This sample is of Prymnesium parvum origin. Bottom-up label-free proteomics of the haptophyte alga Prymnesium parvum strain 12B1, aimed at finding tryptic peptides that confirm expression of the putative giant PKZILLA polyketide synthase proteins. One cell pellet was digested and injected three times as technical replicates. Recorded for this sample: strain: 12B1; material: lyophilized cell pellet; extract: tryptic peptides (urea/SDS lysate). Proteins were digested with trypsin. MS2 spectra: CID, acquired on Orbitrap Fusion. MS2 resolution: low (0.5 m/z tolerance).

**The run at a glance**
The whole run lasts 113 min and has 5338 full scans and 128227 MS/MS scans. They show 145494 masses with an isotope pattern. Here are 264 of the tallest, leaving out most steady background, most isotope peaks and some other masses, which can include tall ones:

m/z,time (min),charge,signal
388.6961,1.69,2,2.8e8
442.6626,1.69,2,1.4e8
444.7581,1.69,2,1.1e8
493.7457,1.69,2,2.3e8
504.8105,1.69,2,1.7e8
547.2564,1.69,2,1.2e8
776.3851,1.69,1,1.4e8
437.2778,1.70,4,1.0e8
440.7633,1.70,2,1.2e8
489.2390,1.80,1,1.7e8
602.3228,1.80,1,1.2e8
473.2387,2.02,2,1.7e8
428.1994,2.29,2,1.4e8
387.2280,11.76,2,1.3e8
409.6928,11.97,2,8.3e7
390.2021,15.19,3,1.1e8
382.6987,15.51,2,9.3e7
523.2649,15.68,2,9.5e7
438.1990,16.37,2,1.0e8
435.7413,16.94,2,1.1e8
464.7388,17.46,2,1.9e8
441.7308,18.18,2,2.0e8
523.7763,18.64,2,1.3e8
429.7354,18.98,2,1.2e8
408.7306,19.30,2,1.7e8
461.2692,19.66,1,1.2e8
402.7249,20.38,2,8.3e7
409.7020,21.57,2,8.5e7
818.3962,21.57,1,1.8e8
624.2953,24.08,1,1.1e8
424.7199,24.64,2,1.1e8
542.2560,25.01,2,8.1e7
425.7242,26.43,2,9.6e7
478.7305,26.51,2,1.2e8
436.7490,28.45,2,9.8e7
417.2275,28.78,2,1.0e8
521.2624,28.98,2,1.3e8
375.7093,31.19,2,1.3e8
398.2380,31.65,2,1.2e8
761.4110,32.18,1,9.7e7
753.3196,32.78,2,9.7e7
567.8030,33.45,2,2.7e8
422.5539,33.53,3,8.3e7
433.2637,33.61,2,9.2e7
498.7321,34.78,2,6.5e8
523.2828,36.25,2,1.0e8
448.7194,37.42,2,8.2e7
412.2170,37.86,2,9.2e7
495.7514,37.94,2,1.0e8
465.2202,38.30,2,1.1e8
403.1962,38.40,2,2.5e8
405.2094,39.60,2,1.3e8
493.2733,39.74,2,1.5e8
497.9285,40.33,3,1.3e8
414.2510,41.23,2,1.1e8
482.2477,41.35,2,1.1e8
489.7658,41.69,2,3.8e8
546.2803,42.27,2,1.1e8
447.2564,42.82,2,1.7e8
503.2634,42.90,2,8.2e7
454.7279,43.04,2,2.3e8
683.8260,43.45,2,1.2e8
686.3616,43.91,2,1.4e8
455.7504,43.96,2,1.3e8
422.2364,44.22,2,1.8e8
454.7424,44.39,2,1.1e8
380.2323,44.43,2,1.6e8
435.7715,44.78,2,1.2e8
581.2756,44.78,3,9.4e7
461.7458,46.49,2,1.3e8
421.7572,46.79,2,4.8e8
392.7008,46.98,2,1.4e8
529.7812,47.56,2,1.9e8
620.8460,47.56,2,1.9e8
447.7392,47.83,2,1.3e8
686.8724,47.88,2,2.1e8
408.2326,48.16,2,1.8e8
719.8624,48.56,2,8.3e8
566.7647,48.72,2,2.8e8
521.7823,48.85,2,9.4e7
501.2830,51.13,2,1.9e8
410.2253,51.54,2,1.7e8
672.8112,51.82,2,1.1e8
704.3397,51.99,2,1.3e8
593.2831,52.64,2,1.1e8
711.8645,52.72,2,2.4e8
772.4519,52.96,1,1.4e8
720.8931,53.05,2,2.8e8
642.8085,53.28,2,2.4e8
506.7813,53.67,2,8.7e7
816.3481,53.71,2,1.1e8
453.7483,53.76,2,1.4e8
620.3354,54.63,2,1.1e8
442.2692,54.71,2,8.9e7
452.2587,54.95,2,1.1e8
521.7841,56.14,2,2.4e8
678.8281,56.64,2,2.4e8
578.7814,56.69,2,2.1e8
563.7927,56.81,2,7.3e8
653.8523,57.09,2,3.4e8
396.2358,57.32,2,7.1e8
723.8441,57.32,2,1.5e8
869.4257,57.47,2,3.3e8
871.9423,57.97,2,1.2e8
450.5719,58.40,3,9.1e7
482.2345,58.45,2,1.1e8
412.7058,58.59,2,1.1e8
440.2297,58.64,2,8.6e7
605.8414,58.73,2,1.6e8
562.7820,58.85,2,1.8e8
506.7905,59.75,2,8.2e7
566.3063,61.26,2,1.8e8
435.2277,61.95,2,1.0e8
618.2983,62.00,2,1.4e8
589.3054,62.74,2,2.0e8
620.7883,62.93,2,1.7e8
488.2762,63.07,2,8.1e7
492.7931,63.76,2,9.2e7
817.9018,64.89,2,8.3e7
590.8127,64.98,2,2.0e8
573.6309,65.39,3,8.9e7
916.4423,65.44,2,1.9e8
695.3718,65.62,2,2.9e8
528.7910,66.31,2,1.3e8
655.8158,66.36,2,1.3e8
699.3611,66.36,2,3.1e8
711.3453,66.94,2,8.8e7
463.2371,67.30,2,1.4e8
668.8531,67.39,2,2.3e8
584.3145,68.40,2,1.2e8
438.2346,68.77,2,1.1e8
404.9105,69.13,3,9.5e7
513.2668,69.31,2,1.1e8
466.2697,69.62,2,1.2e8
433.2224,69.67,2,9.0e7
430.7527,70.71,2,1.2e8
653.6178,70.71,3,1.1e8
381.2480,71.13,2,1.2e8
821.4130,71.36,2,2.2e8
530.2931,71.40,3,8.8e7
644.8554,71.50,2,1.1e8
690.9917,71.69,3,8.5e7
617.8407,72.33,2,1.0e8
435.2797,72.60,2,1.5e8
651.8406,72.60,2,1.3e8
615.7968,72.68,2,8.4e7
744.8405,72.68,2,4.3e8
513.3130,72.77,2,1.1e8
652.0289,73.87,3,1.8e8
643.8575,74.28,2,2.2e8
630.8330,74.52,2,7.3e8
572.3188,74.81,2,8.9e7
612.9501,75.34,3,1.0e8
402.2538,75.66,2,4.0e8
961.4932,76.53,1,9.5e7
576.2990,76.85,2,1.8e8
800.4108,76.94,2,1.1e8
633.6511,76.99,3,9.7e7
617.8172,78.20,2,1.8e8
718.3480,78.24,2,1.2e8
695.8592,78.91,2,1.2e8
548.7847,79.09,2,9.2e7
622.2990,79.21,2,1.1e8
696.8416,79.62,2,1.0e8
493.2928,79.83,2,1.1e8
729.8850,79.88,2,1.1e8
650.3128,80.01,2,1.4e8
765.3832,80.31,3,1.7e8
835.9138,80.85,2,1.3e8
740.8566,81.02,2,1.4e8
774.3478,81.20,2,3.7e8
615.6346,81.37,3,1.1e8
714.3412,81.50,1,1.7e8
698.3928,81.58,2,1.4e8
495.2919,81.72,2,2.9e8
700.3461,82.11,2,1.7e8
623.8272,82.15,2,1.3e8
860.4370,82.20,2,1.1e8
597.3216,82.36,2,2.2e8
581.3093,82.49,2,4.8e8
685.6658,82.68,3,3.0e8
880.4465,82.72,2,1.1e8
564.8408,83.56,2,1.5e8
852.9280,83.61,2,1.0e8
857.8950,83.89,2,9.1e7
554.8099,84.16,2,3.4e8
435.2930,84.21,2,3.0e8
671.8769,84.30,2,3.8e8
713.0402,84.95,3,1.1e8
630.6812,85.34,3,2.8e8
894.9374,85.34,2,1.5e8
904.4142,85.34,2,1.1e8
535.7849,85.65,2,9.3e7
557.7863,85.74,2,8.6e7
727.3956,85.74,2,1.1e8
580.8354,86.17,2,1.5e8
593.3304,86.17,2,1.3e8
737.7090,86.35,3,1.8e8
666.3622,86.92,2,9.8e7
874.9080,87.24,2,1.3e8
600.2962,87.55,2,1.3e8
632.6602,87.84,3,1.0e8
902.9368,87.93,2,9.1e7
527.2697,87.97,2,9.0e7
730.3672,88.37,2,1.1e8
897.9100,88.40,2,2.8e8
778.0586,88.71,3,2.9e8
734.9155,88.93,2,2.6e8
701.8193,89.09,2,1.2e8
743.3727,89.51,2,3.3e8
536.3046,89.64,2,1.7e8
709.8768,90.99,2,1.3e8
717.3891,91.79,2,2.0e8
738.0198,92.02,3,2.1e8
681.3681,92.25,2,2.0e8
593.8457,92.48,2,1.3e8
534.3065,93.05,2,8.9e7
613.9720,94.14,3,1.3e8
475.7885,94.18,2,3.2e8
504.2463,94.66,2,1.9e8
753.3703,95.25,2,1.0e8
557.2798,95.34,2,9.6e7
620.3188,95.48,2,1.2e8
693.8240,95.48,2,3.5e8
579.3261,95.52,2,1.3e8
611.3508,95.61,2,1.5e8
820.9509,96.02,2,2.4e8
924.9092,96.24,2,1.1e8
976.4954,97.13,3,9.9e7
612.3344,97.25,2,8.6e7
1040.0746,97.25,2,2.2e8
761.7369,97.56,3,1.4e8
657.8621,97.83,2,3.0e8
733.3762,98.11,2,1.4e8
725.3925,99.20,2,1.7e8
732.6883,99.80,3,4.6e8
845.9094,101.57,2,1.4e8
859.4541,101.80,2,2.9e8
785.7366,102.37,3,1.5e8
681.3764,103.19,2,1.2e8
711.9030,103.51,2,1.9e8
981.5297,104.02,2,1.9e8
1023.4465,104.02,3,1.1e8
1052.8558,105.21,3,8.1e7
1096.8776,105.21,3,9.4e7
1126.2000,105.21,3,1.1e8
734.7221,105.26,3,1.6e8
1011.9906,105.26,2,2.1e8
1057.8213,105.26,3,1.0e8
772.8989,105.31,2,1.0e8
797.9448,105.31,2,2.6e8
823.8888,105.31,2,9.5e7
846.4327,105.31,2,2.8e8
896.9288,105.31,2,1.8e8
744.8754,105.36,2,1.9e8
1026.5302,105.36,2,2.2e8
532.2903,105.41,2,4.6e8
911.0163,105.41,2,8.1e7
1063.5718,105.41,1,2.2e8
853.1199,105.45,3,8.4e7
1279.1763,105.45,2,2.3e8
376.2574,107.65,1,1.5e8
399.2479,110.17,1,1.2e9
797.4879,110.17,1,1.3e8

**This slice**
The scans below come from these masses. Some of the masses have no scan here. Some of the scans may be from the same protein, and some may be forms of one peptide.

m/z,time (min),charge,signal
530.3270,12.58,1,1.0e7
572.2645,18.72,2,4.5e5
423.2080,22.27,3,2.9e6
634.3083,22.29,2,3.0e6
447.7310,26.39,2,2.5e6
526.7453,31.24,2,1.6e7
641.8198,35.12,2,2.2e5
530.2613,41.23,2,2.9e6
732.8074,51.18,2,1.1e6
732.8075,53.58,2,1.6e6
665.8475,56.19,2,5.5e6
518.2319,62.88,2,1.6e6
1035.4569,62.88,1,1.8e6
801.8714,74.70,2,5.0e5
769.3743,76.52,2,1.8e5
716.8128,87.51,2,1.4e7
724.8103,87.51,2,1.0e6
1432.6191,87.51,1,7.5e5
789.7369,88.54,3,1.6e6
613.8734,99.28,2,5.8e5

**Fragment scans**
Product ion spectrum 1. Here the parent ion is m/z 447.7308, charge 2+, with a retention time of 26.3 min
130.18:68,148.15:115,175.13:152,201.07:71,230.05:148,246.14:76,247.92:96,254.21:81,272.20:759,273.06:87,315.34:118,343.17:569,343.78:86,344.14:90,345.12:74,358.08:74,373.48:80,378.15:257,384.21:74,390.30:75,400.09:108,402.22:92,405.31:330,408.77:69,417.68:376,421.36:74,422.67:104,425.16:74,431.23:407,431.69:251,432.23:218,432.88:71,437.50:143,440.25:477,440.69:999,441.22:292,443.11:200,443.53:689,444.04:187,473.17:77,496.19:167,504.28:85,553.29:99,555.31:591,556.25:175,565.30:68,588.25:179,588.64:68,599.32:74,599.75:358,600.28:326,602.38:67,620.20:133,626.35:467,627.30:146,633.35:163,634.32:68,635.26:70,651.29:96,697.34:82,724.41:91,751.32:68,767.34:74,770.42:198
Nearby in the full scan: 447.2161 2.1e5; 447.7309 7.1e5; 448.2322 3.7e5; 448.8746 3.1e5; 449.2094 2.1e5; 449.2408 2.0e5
Shortlist: unknown

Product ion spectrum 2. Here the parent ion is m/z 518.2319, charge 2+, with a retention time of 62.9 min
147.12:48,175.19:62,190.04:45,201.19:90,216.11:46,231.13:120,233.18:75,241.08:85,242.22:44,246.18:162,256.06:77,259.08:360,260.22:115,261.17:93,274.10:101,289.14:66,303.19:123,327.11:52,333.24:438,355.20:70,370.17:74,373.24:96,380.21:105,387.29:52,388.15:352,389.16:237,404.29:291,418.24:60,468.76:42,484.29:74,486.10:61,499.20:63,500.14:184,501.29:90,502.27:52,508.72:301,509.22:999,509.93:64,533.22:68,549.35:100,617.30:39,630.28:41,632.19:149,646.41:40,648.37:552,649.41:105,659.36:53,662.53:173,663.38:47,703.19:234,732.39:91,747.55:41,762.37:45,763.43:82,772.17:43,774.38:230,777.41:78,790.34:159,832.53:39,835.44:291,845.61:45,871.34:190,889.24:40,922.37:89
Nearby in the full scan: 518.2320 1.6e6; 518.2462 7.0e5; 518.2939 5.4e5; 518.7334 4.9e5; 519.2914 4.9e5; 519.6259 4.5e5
Shortlist: {"[-17.0265]-QFEEDASVK": "firm"}
From: Small ribosomal subunit protein uS10 domain-containing protein (AB1Y20_010731, A0AB34ITM2)
Peak annotations: [(147.12, "y1"), (231.13, "a2"), (241.08, "b2-H2O"), (246.18, "y2"), (259.08, "b2"), (333.24, "y3"), (370.17, "b3-H2O"), (380.21, "y7-H2O++"), (387.29, "y4-NH3"), (388.15, "b3"), (404.29, "y4"), (499.20, "b4-H2O"), (500.14, "b4-NH3"), (509.22, "p-H2O++"), (630.28, "y6-H2O"), (632.19, "b5"), (648.37, "y6"), (649.41, "y6 isotope"), (703.19, "b6"), (762.37, "a7"), (777.41, "y7"), (790.34, "b7"), (871.34, "b8-H2O"), (889.24, "b8")]

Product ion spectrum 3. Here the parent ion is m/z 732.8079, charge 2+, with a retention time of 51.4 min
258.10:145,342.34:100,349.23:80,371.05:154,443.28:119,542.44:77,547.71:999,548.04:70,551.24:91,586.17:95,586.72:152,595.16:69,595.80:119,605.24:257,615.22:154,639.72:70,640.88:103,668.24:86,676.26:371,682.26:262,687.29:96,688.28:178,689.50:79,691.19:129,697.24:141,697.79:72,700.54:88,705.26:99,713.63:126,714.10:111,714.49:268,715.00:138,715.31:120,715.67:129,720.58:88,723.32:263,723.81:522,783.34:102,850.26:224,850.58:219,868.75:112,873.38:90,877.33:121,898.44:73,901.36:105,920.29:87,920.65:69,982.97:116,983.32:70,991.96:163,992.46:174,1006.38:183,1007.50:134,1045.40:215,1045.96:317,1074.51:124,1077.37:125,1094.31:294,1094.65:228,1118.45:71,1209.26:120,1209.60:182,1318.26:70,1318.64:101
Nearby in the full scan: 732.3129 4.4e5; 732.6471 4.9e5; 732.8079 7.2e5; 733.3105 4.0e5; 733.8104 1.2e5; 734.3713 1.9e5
Shortlist: {"[+42.0106]-AAADPM[+15.9949]PADM[+15.9949]AAMK": "good"}
From: Small ribosomal subunit protein uS10 domain-containing protein (AB1Y20_010731, A0AB34ITM2)
Peak annotations: [(349.23, "y3"), (371.05, "b4"), (547.71, "y10++"), (605.24, "y11++"), (615.22, "b6"), (640.88, "y12++"), (676.26, "y13++"), (682.26, "y6"), (723.81, "p-H2O++"), (783.34, "b8"), (850.26, "y8"), (898.44, "b9"), (1045.40, "b10"), (1077.37, "y10-NH3"), (1094.31, "y10"), (1209.60, "y11"), (1318.64, "b13")]

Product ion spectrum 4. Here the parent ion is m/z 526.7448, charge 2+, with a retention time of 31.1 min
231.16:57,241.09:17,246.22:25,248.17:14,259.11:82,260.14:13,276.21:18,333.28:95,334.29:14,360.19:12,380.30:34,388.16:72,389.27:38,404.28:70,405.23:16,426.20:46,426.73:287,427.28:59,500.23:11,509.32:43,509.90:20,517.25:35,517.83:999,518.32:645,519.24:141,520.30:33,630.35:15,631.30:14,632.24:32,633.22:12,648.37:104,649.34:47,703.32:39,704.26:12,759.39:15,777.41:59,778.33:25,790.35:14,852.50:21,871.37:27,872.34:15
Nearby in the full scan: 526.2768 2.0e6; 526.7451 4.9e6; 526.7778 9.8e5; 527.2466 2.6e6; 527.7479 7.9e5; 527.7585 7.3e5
Compared with scan 2, the neutral mass is about 17.03 Da heavier. Recurring here: scan 2's y2, y3, y4, y6 and y7.
Shortlist: {"QFEEDASVK": "firm"}
From: Small ribosomal subunit protein uS10 domain-containing protein (AB1Y20_010731, A0AB34ITM2)
Peak annotations: [(246.22, "y2"), (259.11, "b2-NH3"), (333.28, "y3"), (388.16, "b3-NH3"), (404.28, "y4"), (517.25, "b4-NH3"), (517.83, "p-H2O++"), (632.24, "b5-NH3"), (633.22, "b5-NH3 isotope"), (648.37, "y6"), (703.32, "b6-NH3"), (704.26, "b6-NH3 isotope"), (777.41, "y7"), (778.33, "y7 isotope")]

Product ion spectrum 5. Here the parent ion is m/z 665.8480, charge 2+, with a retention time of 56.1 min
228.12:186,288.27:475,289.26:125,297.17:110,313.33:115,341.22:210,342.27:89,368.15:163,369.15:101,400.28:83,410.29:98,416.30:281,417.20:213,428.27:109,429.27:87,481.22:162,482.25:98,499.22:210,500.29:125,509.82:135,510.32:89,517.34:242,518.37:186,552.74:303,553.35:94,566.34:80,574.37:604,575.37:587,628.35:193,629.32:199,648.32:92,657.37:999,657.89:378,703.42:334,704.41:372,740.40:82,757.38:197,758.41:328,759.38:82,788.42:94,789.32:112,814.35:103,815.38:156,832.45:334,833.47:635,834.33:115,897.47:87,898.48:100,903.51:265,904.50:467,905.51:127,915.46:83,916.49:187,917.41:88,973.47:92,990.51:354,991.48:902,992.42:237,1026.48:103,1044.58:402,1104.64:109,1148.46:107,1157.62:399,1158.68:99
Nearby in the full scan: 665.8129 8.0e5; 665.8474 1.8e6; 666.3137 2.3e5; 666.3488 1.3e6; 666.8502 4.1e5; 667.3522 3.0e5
Shortlist: {"AGVLSAEEGTQIR": "firm"}
From: Arginosuccinase (AB1Y20_010245, A0AB34K6M7)
Peak annotations: [(228.12, "b3"), (288.27, "y2"), (313.33, "a4"), (341.22, "b4"), (400.28, "a5"), (410.29, "b5-H2O"), (416.30, "y3"), (428.27, "b5"), (481.22, "b6-H2O"), (499.22, "b6"), (517.34, "y4"), (552.74, "y10++"), (574.37, "y5"), (628.35, "b7"), (703.42, "y6"), (757.38, "b8"), (814.35, "b9"), (815.38, "y7-NH3"), (832.45, "y7"), (897.47, "b10-H2O"), (903.51, "y8"), (915.46, "b10"), (973.47, "y9-NH3"), (990.51, "y9"), (1026.48, "b11-NH3")]

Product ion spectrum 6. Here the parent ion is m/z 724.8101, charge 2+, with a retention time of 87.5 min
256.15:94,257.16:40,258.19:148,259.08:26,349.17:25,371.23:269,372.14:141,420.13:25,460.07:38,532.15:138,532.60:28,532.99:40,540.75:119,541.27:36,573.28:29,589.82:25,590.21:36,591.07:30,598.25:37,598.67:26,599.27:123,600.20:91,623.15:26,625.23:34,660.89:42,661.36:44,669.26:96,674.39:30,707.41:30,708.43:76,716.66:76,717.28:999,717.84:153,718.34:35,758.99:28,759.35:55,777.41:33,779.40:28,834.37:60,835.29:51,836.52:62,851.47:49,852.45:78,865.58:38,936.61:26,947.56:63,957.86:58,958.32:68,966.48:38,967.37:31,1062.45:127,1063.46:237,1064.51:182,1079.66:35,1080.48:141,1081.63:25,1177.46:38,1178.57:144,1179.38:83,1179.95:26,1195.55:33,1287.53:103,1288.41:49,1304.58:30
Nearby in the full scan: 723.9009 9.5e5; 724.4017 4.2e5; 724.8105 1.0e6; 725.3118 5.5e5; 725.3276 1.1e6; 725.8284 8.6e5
Relative to scan 3, the neutral mass is about 16.00 Da lighter. Recurring here: that scan's b4 and y3. Moved by the same mass: that scan's y8 to 834.37.
Shortlist: {"[+42.0106]-AAADPM[+15.9949]PADMAAMK": "fair", "[+42.0106]-AAADPMPADM[+15.9949]AAMK": "speculative"}
Same sequence; the site is what is uncertain.
From: Small ribosomal subunit protein uS10 domain-containing protein (AB1Y20_010731, A0AB34ITM2)
Peak annotations (best match): [(256.15, "b3"), (349.17, "y3"), (371.23, "b4"), (420.13, "y4"), (834.37, "y8")]

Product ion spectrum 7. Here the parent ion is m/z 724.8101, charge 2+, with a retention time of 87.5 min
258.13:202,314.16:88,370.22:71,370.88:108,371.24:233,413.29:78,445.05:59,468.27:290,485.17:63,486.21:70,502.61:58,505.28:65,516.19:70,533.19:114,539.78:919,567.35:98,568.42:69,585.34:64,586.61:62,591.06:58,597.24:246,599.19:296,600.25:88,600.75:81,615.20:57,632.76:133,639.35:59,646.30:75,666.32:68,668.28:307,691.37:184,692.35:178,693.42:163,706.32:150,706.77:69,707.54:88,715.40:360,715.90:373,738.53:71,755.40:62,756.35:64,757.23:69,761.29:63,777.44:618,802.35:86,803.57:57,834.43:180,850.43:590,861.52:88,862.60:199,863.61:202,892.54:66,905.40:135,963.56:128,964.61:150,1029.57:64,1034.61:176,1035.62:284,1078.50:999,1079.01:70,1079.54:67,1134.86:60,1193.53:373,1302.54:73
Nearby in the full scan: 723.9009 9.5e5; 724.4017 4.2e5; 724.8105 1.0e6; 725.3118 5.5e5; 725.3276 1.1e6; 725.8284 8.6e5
Against scan 3, the neutral mass is about 16.00 Da lighter. Recurring here: that scan's b4 and y8. Shifted by that mass, divided by the ion's charge: scan 3's b6 to 599.19, b10 to 1029.57, b13 to 1302.54, y10 to 1078.50, y10++ to 539.78.
Shortlist: {"[+42.0106]-AAADPMPADM[+15.9949]AAMK": "fair", "[+42.0106]-AAADPM[+15.9949]PADMAAMK": "speculative", "[+42.0106]-AAADPMPADMAAM[+15.9949]K": "speculative"}
Same sequence; the site is what is uncertain.
From: Small ribosomal subunit protein uS10 domain-containing protein (AB1Y20_010731, A0AB34ITM2)
Peak annotations (best match): [(371.24, "b4"), (468.27, "b5"), (539.78, "y10++"), (567.35, "y5"), (597.24, "y11++"), (599.19, "b6"), (600.25, "b6 isotope"), (632.76, "y12++"), (668.28, "y13++"), (715.90, "p-H2O++"), (850.43, "y8"), (1029.57, "b10"), (1078.50, "y10"), (1193.53, "y11"), (1302.54, "b13")]

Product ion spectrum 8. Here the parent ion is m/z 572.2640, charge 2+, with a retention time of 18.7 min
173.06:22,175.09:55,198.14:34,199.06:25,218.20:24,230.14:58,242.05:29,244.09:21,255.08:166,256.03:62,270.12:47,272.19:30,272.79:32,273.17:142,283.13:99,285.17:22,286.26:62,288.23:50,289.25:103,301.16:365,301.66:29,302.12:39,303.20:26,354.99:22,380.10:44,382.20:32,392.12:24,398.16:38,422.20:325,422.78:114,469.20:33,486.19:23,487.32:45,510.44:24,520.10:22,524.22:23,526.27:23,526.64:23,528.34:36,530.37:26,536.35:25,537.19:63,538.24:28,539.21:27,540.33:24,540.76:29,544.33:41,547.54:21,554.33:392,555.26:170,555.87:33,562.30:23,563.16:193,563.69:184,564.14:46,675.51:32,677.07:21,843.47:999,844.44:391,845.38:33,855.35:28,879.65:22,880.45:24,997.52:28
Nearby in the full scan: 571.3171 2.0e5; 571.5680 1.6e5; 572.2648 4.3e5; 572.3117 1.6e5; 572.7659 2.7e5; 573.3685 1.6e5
Shortlist: {"GDGAPAEDAAAAK": "firm"}
From: PPM-type phosphatase domain-containing protein (AB1Y20_019326, A0AB34JUR5)
Peak annotations: [(173.06, "b2"), (218.20, "y2"), (230.14, "b3"), (272.19, "y3-NH3"), (273.17, "a4"), (283.13, "b4-H2O"), (289.25, "y3"), (301.16, "b4"), (380.10, "b5-H2O"), (398.16, "b5"), (422.20, "y9++"), (469.20, "b6"), (528.34, "y6-H2O"), (563.16, "p-H2O++"), (675.51, "y7"), (843.47, "y9"), (844.44, "y9 isotope"), (855.35, "b10"), (997.52, "b12")]

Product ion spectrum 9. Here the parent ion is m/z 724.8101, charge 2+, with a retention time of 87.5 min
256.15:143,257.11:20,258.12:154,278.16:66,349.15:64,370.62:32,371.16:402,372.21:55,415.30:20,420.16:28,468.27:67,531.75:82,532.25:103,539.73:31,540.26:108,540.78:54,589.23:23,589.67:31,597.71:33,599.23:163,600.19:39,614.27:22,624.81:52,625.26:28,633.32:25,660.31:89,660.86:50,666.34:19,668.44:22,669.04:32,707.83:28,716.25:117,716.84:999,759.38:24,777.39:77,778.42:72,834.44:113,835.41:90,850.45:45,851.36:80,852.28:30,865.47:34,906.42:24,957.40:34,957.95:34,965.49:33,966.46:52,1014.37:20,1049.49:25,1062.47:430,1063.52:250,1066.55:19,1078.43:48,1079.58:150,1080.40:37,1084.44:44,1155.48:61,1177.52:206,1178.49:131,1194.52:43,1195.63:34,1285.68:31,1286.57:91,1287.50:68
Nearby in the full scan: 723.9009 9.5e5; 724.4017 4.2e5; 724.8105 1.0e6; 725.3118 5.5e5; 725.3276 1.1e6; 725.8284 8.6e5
Compared with scan 3, this peptide measures about 16.00 Da lighter. Recurring here: scan 3's b4, y3 and y8. Moved by the same mass, divided by the ion's charge: that scan's b6 to 599.23, y10 to 1078.43, y10++ to 539.73.
Shortlist: {"[+42.0106]-AAADPMPADM[+15.9949]AAMK": "fair", "[+42.0106]-AAADPMPADMAAM[+15.9949]K": "speculative", "[+42.0106]-AAADPM[+15.9949]PADMAAMK": "speculative"}
Same sequence; the site is what is uncertain.
From: Small ribosomal subunit protein uS10 domain-containing protein (AB1Y20_010731, A0AB34ITM2)
Peak annotations (best match): [(256.15, "b3"), (278.16, "y2"), (349.15, "y3"), (371.16, "b4"), (372.21, "b4 isotope"), (420.16, "y4"), (468.27, "b5"), (539.73, "y10++"), (599.23, "b6"), (600.19, "b6 isotope"), (850.45, "y8"), (1078.43, "y10")]

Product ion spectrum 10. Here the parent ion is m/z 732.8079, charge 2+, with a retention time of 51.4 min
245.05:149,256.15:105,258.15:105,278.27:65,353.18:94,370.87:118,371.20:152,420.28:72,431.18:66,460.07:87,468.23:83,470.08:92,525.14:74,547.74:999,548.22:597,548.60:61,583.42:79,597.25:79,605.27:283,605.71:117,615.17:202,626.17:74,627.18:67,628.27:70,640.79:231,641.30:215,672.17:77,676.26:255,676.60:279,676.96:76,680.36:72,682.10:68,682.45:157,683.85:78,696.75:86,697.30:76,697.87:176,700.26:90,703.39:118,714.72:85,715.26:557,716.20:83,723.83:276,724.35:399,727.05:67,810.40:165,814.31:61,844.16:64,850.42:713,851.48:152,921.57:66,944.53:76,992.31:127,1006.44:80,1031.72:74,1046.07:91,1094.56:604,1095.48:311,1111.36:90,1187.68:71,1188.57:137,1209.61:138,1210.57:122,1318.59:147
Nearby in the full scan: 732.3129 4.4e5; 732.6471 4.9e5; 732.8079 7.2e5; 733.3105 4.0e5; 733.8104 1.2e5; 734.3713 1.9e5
The same precursor as scan 3 and at about the same time. The peaks in common include scan 3's y6, y8, y10, y10++, y11, y11++, y12++ and y13++.
Shortlist: {"[+42.0106]-AAADPM[+15.9949]PADM[+15.9949]AAMK": "firm"}
From: Small ribosomal subunit protein uS10 domain-containing protein (AB1Y20_010731, A0AB34ITM2)
Peak annotations: [(256.15, "b3"), (278.27, "y2"), (353.18, "b4-H2O"), (371.20, "b4"), (420.28, "y4"), (468.23, "b5"), (547.74, "y10++"), (597.25, "b6-H2O"), (605.27, "y11++"), (615.17, "b6"), (640.79, "y12++"), (676.60, "y13++"), (682.45, "y6"), (723.83, "p-H2O++"), (850.42, "y8"), (851.48, "y8 isotope"), (1094.56, "y10"), (1095.48, "y10 isotope"), (1187.68, "b12"), (1209.61, "y11"), (1210.57, "y11 isotope"), (1318.59, "b13")]

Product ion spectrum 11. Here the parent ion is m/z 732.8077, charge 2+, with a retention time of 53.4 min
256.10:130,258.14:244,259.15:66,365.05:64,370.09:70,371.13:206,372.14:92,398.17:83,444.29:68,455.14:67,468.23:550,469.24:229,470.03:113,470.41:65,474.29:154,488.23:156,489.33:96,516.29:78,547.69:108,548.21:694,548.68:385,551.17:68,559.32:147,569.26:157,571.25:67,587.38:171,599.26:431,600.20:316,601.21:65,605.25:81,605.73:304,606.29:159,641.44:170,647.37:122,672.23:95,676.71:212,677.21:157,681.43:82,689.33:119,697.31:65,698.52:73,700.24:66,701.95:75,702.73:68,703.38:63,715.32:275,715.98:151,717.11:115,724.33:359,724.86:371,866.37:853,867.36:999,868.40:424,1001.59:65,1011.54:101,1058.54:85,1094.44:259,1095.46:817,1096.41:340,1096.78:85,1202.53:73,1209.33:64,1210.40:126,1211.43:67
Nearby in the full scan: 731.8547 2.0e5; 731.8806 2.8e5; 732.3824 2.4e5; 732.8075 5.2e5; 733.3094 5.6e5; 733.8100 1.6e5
Same precursor as scan 3, but 2 min later. A modification may sit on another residue here, which would move the fragments between the two sites. The peaks in common include scan 3's b4, y10 and y11++.
Shortlist: {"[+42.0106]-AAADPMPADM[+15.9949]AAM[+15.9949]K": "firm"}
From: Small ribosomal subunit protein uS10 domain-containing protein (AB1Y20_010731, A0AB34ITM2)
Peak annotations: [(256.10, "b3"), (365.05, "y3"), (371.13, "b4"), (468.23, "b5"), (469.24, "b5 isotope"), (548.21, "y10++"), (571.25, "a6"), (599.26, "b6"), (605.73, "y11++"), (866.37, "y8"), (1094.44, "y10")]

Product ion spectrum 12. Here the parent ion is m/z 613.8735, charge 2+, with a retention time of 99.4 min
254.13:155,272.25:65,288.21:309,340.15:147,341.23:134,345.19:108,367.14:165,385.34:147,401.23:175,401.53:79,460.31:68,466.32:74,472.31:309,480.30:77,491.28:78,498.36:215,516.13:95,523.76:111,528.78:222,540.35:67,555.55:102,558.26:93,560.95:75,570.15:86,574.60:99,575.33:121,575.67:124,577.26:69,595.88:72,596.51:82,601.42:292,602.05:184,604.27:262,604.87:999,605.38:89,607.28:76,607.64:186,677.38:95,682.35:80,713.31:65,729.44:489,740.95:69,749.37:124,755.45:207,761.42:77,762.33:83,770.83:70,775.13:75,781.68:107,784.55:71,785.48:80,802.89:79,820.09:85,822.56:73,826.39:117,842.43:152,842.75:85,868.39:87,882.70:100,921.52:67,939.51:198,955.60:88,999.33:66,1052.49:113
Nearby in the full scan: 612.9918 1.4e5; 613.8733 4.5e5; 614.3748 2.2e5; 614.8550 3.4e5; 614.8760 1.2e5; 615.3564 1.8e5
Shortlist: {"VATLLQEALLR": "firm"}
From: Uncharacterized protein (AB1Y20_016041, A0AB34K2M5)
Peak annotations: [(254.13, "b3-H2O"), (272.25, "b3"), (288.21, "y2"), (367.14, "b4-H2O"), (385.34, "b4"), (401.23, "y3"), (472.31, "y4"), (480.30, "b5-H2O"), (498.36, "b5"), (528.78, "y9++"), (601.42, "y5"), (604.87, "p-H2O++"), (729.44, "y6"), (755.45, "b7"), (826.39, "b8"), (842.43, "y7"), (921.52, "b9-H2O"), (939.51, "b9"), (955.60, "y8"), (1052.49, "b10")]

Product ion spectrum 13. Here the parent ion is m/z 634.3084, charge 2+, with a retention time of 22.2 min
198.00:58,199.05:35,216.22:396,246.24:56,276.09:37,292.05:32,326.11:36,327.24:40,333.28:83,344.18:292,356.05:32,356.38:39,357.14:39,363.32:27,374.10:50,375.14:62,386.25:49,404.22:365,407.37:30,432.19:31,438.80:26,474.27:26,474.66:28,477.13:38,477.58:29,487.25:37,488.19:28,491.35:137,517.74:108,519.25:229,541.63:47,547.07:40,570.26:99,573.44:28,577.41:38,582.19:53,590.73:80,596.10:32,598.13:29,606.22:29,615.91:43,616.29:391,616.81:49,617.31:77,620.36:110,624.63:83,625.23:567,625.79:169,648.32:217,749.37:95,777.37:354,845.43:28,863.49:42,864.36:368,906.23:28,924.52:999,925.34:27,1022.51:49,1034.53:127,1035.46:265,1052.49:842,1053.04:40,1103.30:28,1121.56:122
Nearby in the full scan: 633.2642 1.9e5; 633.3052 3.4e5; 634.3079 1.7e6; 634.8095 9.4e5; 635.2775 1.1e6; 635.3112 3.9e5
Against scan 4, this peptide measures about 215.13 Da heavier. Shared peaks include scan 4's y2, y3, y4, y6 and y7.
Shortlist: {"SKQFEEDASVK": "firm"}
From: Small ribosomal subunit protein uS10 domain-containing protein (AB1Y20_010731, A0AB34ITM2)
Peak annotations: [(216.22, "b2"), (246.24, "y2"), (326.11, "b3-H2O"), (327.24, "b3-NH3"), (333.28, "y3"), (344.18, "b3"), (386.25, "y4-H2O"), (404.22, "y4"), (474.27, "b4-NH3"), (491.35, "b4"), (517.74, "y9-H2O++"), (519.25, "y5"), (620.36, "b5"), (625.23, "p-H2O++"), (648.32, "y6"), (749.37, "b6"), (777.37, "y7"), (864.36, "b7"), (924.52, "y8"), (925.34, "y8 isotope"), (1022.51, "b9"), (1034.53, "y9-H2O"), (1035.46, "y9-NH3"), (1052.49, "y9"), (1121.56, "b10")]

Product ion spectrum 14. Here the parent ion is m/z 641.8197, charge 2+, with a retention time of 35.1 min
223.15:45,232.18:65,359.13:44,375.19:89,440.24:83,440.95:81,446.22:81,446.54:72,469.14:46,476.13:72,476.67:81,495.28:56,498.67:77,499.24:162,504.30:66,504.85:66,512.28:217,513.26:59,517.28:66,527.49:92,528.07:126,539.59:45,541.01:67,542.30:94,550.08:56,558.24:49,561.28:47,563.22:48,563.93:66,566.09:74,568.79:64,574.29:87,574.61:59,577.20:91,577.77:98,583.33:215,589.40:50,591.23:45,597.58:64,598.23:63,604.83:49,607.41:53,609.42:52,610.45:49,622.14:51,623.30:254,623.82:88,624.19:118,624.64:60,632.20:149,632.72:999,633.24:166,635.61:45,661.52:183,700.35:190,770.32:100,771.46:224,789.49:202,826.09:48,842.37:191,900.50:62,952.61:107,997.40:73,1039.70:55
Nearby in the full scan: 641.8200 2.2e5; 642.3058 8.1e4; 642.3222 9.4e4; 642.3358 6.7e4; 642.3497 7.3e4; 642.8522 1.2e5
Shortlist: {"VGSSYQSQASLR": "firm"}
From: Uncharacterized protein (AB1Y20_000313, A0AB34K8Q5)
Peak annotations: [(375.19, "y3"), (446.22, "y4"), (476.13, "b5-H2O"), (563.93, "y10++"), (574.29, "y5"), (632.72, "p-H2O++"), (661.52, "y6"), (771.46, "y7-H2O"), (789.49, "y7"), (952.61, "y8"), (1039.70, "y9")]

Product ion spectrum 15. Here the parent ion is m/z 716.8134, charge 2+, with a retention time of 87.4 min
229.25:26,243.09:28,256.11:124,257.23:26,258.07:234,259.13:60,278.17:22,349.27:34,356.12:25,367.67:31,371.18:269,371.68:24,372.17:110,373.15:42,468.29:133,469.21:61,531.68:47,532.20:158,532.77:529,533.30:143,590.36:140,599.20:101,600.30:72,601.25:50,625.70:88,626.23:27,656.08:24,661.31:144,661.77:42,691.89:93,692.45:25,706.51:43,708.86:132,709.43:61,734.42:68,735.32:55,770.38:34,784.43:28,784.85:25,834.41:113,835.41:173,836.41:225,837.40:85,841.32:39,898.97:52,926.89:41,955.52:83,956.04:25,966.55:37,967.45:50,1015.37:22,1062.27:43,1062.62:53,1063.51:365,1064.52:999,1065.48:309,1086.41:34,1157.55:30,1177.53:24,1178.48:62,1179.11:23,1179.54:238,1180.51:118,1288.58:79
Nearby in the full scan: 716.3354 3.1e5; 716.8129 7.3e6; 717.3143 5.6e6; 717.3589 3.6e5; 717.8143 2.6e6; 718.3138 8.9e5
Relative to scan 11, this peptide measures about 31.99 Da lighter. The peaks in common include scan 11's b3, b4, b5 and b6. Moved by the same mass, divided by the ion's charge: scan 11's y8 to 834.41, y10 to 1062.62, y10++ to 532.20.
Shortlist: {"[+42.0106]-AAADPMPADMAAMK": "good"}
From: Small ribosomal subunit protein uS10 domain-containing protein (AB1Y20_010731, A0AB34ITM2)
Peak annotations: [(256.11, "b3"), (278.17, "y2"), (349.27, "y3"), (371.18, "b4"), (468.29, "b5"), (532.20, "y10++"), (599.20, "b6"), (834.41, "y8"), (1062.62, "y10"), (1177.53, "y11")]

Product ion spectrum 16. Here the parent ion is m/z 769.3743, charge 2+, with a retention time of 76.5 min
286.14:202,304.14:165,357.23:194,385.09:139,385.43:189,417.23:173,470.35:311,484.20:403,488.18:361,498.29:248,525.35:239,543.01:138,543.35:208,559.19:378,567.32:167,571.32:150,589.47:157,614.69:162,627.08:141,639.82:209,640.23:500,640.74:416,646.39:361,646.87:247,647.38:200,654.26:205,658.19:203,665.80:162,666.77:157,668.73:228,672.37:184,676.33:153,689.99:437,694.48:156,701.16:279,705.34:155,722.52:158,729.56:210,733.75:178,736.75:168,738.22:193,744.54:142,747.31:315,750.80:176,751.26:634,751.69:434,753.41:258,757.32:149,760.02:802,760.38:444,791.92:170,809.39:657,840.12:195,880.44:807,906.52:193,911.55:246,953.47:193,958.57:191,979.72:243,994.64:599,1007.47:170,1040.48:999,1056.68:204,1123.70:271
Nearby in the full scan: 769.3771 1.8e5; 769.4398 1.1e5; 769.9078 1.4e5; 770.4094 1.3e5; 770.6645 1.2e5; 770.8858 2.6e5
Shortlist: {"ADIDGSVAYSAALER": "firm"}
From: Arginosuccinase (AB1Y20_010245, A0AB34K6M7)
Peak annotations: [(286.14, "y2-H2O"), (304.14, "y2"), (417.23, "y3"), (488.18, "y4"), (559.19, "b6 or y5"), (640.23, "b7-H2O"), (646.39, "y6"), (658.19, "b7"), (676.33, "y13++"), (760.02, "p-H2O++"), (809.39, "y7"), (880.44, "y8"), (1123.70, "y11")]

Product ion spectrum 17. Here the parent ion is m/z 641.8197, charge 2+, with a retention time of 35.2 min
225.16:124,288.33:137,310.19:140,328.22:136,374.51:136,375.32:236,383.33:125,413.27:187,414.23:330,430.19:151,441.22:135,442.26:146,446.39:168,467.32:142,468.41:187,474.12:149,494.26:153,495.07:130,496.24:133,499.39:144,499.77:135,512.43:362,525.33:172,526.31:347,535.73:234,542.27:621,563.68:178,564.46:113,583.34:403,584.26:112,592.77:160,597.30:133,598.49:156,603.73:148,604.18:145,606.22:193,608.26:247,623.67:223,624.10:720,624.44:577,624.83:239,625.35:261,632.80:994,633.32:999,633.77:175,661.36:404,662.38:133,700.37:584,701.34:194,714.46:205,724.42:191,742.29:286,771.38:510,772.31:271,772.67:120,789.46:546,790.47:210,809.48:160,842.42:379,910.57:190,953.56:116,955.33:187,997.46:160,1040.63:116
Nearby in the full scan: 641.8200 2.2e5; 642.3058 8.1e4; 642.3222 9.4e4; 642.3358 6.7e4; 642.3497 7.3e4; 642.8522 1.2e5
The same precursor as scan 14 and at about the same time. Shared peaks include that scan's y3, y4, y6 and y7.
Shortlist: {"VGSSYQSQASLR": "firm"}
From: Uncharacterized protein (AB1Y20_000313, A0AB34K8Q5)
Peak annotations: [(288.33, "y2"), (375.32, "y3"), (446.39, "y4"), (494.26, "b5"), (632.80, "p-H2O++"), (661.36, "y6"), (662.38, "y6 isotope"), (789.46, "y7"), (790.47, "y7 isotope")]

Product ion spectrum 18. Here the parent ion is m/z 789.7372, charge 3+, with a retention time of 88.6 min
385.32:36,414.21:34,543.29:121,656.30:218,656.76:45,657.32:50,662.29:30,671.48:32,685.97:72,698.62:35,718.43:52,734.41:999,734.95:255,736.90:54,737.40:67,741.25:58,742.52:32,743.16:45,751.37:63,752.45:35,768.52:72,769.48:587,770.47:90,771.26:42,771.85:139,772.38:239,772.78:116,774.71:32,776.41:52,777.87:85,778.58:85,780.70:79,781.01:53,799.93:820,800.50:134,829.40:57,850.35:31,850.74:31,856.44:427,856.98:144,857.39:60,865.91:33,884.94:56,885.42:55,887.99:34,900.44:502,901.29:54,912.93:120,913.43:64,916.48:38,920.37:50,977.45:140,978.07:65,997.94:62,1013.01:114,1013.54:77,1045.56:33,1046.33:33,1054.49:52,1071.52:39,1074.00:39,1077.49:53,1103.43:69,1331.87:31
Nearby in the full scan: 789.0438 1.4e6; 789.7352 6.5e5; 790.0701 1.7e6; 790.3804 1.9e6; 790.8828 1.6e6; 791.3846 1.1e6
Shortlist: {"AAAEAELLMPGYTHLQSAQPIR": "firm"}
From: Arginosuccinase (AB1Y20_010245, A0AB34K6M7)
Peak annotations: [(385.32, "y3"), (414.21, "b5"), (543.29, "b6"), (656.30, "b7"), (671.48, "y6"), (685.97, "y12++"), (734.41, "y13++"), (769.48, "b8"), (770.47, "b8 isotope"), (799.93, "y14++"), (856.44, "y15++"), (900.44, "b9"), (901.29, "b9 isotope"), (912.93, "y16++"), (977.45, "y17++"), (1013.01, "y18++"), (1054.49, "b11")]

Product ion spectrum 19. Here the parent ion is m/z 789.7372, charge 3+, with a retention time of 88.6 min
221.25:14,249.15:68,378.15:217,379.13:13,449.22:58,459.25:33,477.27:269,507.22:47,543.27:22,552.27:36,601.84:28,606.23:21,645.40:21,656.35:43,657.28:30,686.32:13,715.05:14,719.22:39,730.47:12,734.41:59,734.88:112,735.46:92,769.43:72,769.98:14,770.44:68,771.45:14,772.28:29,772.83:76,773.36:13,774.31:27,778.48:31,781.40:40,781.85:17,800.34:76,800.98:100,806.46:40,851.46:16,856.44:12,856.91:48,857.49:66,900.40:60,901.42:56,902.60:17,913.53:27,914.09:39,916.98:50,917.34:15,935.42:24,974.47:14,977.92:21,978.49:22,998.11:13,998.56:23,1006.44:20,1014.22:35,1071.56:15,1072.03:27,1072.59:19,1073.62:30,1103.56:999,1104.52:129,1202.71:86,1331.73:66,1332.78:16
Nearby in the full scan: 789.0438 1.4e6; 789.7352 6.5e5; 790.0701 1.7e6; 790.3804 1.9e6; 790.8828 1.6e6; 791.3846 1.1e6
Same precursor as scan 18 and at about the same time. Shared peaks include that scan's b6, b7, b8, b9 and y13++.
Shortlist: {"AAAEAELLMPGYTHLQSAQPIR": "good"}
From: Arginosuccinase (AB1Y20_010245, A0AB34K6M7)
Peak annotations: [(543.27, "b6"), (656.35, "b7"), (734.88, "y13++"), (769.43, "b8"), (781.40, "y7-H2O"), (900.40, "b9")]

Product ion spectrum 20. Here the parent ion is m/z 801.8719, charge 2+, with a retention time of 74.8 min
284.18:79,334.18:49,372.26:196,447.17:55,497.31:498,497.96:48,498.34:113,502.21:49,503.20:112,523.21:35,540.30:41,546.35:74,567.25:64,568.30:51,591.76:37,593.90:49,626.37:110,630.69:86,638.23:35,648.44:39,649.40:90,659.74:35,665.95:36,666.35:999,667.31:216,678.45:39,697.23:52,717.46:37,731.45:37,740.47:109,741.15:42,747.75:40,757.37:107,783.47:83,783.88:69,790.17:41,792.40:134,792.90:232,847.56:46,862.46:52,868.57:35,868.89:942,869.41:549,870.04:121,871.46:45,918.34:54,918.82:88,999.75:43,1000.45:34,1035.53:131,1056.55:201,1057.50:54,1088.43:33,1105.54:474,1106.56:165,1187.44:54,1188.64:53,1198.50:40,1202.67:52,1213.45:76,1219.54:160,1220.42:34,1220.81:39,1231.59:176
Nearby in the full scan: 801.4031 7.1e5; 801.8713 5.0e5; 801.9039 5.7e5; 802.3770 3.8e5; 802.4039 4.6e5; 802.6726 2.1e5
Shortlist: {"FADAYSTGSSLMPQK": "good"}
From: Arginosuccinase (AB1Y20_010245, A0AB34K6M7)
Peak annotations: [(334.18, "b3"), (372.26, "y3"), (503.20, "y4"), (540.30, "a5"), (626.37, "y12-H2O++"), (792.90, "p-H2O++"), (847.56, "y8"), (1035.53, "y10"), (1198.50, "y11"), (1213.45, "b12-H2O"), (1231.59, "b12")]

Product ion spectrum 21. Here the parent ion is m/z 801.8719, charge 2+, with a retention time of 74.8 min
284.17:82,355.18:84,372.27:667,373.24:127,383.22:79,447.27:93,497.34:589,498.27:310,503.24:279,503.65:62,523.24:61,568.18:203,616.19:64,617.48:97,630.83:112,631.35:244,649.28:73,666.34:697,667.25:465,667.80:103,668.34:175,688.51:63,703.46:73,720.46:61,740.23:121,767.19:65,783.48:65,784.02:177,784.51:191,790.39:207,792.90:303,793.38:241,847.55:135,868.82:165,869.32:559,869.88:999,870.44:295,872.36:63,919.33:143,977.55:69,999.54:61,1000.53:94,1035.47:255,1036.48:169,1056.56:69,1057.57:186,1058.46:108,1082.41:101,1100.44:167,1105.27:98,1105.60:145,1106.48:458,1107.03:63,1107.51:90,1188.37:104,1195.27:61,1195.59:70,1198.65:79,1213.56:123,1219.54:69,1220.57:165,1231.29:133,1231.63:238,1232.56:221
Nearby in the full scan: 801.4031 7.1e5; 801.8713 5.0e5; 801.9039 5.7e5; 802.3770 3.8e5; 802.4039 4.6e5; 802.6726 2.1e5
Same precursor as scan 20 and at about the same time. Shared peaks include that scan's b12, y3, y4, y8, y10 and y11.
Shortlist: {"FADAYSTGSSLMPQK": "firm"}
From: Arginosuccinase (AB1Y20_010245, A0AB34K6M7)
Peak annotations: [(355.18, "y3-NH3"), (372.27, "y3"), (373.24, "y3 isotope"), (503.24, "y4"), (568.18, "b5"), (616.19, "y5"), (703.46, "y6"), (790.39, "y7"), (792.90, "p-H2O++"), (847.55, "y8"), (872.36, "a9"), (1035.47, "y10"), (1036.48, "y10 isotope"), (1082.41, "b11-H2O"), (1100.44, "b11"), (1198.65, "y11"), (1213.56, "b12-H2O"), (1231.63, "b12"), (1232.56, "b12 isotope")]

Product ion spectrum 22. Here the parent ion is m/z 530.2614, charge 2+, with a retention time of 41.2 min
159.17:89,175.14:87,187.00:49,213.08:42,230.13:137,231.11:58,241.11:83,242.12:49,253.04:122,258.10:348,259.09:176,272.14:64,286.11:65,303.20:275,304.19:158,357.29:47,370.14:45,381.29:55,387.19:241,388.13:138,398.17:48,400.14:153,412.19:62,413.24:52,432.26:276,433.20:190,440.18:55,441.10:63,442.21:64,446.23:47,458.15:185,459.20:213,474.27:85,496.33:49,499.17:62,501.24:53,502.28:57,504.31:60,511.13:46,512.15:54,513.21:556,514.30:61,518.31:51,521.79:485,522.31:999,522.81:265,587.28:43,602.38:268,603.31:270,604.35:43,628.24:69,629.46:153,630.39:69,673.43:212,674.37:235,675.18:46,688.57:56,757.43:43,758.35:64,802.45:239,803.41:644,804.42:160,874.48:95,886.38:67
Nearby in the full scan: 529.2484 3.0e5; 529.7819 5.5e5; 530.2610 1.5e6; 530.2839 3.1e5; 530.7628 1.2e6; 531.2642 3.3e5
Shortlist: {"WAEAAVEQR": "firm"}
From: Arginosuccinase (AB1Y20_010245, A0AB34K6M7)
Peak annotations: [(175.14, "y1"), (230.13, "a2"), (241.11, "b2-NH3"), (258.10, "b2"), (286.11, "y2-NH3"), (303.20, "y2"), (387.19, "b3"), (432.26, "y3"), (440.18, "b4-H2O"), (458.15, "b4"), (501.24, "a5"), (602.38, "y5"), (628.24, "b6"), (673.43, "y6"), (757.43, "b7"), (802.45, "y7")]

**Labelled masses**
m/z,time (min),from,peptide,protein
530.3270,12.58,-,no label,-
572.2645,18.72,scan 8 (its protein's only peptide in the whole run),GDGAPAEDAAAAK,PPM-type phosphatase domain-containing protein (A0AB34JUR5) (rests on one peptide)
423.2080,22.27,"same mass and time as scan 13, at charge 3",SKQFEEDASVK,Small ribosomal subunit protein uS10 domain-containing protein (A0AB34ITM2)
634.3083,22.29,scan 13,SKQFEEDASVK,Small ribosomal subunit protein uS10 domain-containing protein (A0AB34ITM2)
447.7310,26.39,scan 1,no label,-
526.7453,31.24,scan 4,QFEEDASVK,Small ribosomal subunit protein uS10 domain-containing protein (A0AB34ITM2)
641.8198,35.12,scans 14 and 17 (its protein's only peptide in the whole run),VGSSYQSQASLR,Uncharacterized protein (A0AB34K8Q5) (rests on one peptide)
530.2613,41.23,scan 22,WAEAAVEQR,Arginosuccinase (A0AB34K6M7)
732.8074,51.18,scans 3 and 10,[+42.0106]-AAADPM[+15.9949]PADM[+15.9949]AAMK,Small ribosomal subunit protein uS10 domain-containing protein (A0AB34ITM2)
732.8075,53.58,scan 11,[+42.0106]-AAADPMPADM[+15.9949]AAM[+15.9949]K,Small ribosomal subunit protein uS10 domain-containing protein (A0AB34ITM2)
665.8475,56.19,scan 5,AGVLSAEEGTQIR,Arginosuccinase (A0AB34K6M7)
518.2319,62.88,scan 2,[-17.0265]-QFEEDASVK,Small ribosomal subunit protein uS10 domain-containing protein (A0AB34ITM2)
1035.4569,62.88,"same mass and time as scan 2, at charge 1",[-17.0265]-QFEEDASVK,Small ribosomal subunit protein uS10 domain-containing protein (A0AB34ITM2)
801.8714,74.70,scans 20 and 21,FADAYSTGSSLMPQK,Arginosuccinase (A0AB34K6M7)
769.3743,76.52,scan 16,ADIDGSVAYSAALER,Arginosuccinase (A0AB34K6M7)
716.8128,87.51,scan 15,[+42.0106]-AAADPMPADMAAMK,Small ribosomal subunit protein uS10 domain-containing protein (A0AB34ITM2)
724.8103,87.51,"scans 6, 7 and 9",[+42.0106]-AAADPM[+15.9949]PADMAAMK (site uncertain),Small ribosomal subunit protein uS10 domain-containing protein (A0AB34ITM2)
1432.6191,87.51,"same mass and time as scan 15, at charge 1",[+42.0106]-AAADPMPADMAAMK,Small ribosomal subunit protein uS10 domain-containing protein (A0AB34ITM2)
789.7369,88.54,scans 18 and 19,AAAEAELLMPGYTHLQSAQPIR,Arginosuccinase (A0AB34K6M7)
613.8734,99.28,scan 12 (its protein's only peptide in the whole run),VATLLQEALLR,Uncharacterized protein (A0AB34K2M5) (rests on one peptide)

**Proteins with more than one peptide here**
- Scans 2, 3, 4, 6, 7, 9, 10, 11, 13 and 15: 3 peptides of Small ribosomal subunit protein uS10 domain-containing protein (AB1Y20_010731, A0AB34ITM2). These scans cover residues 2-26 of its 130 residues.
- Scans 5, 16, 18, 19, 20, 21 and 22: 5 peptides of Arginosuccinase (AB1Y20_010245, A0AB34K6M7). These scans cover residues 33-60, 143-164, 269-283 and 454-462 of its 463 residues.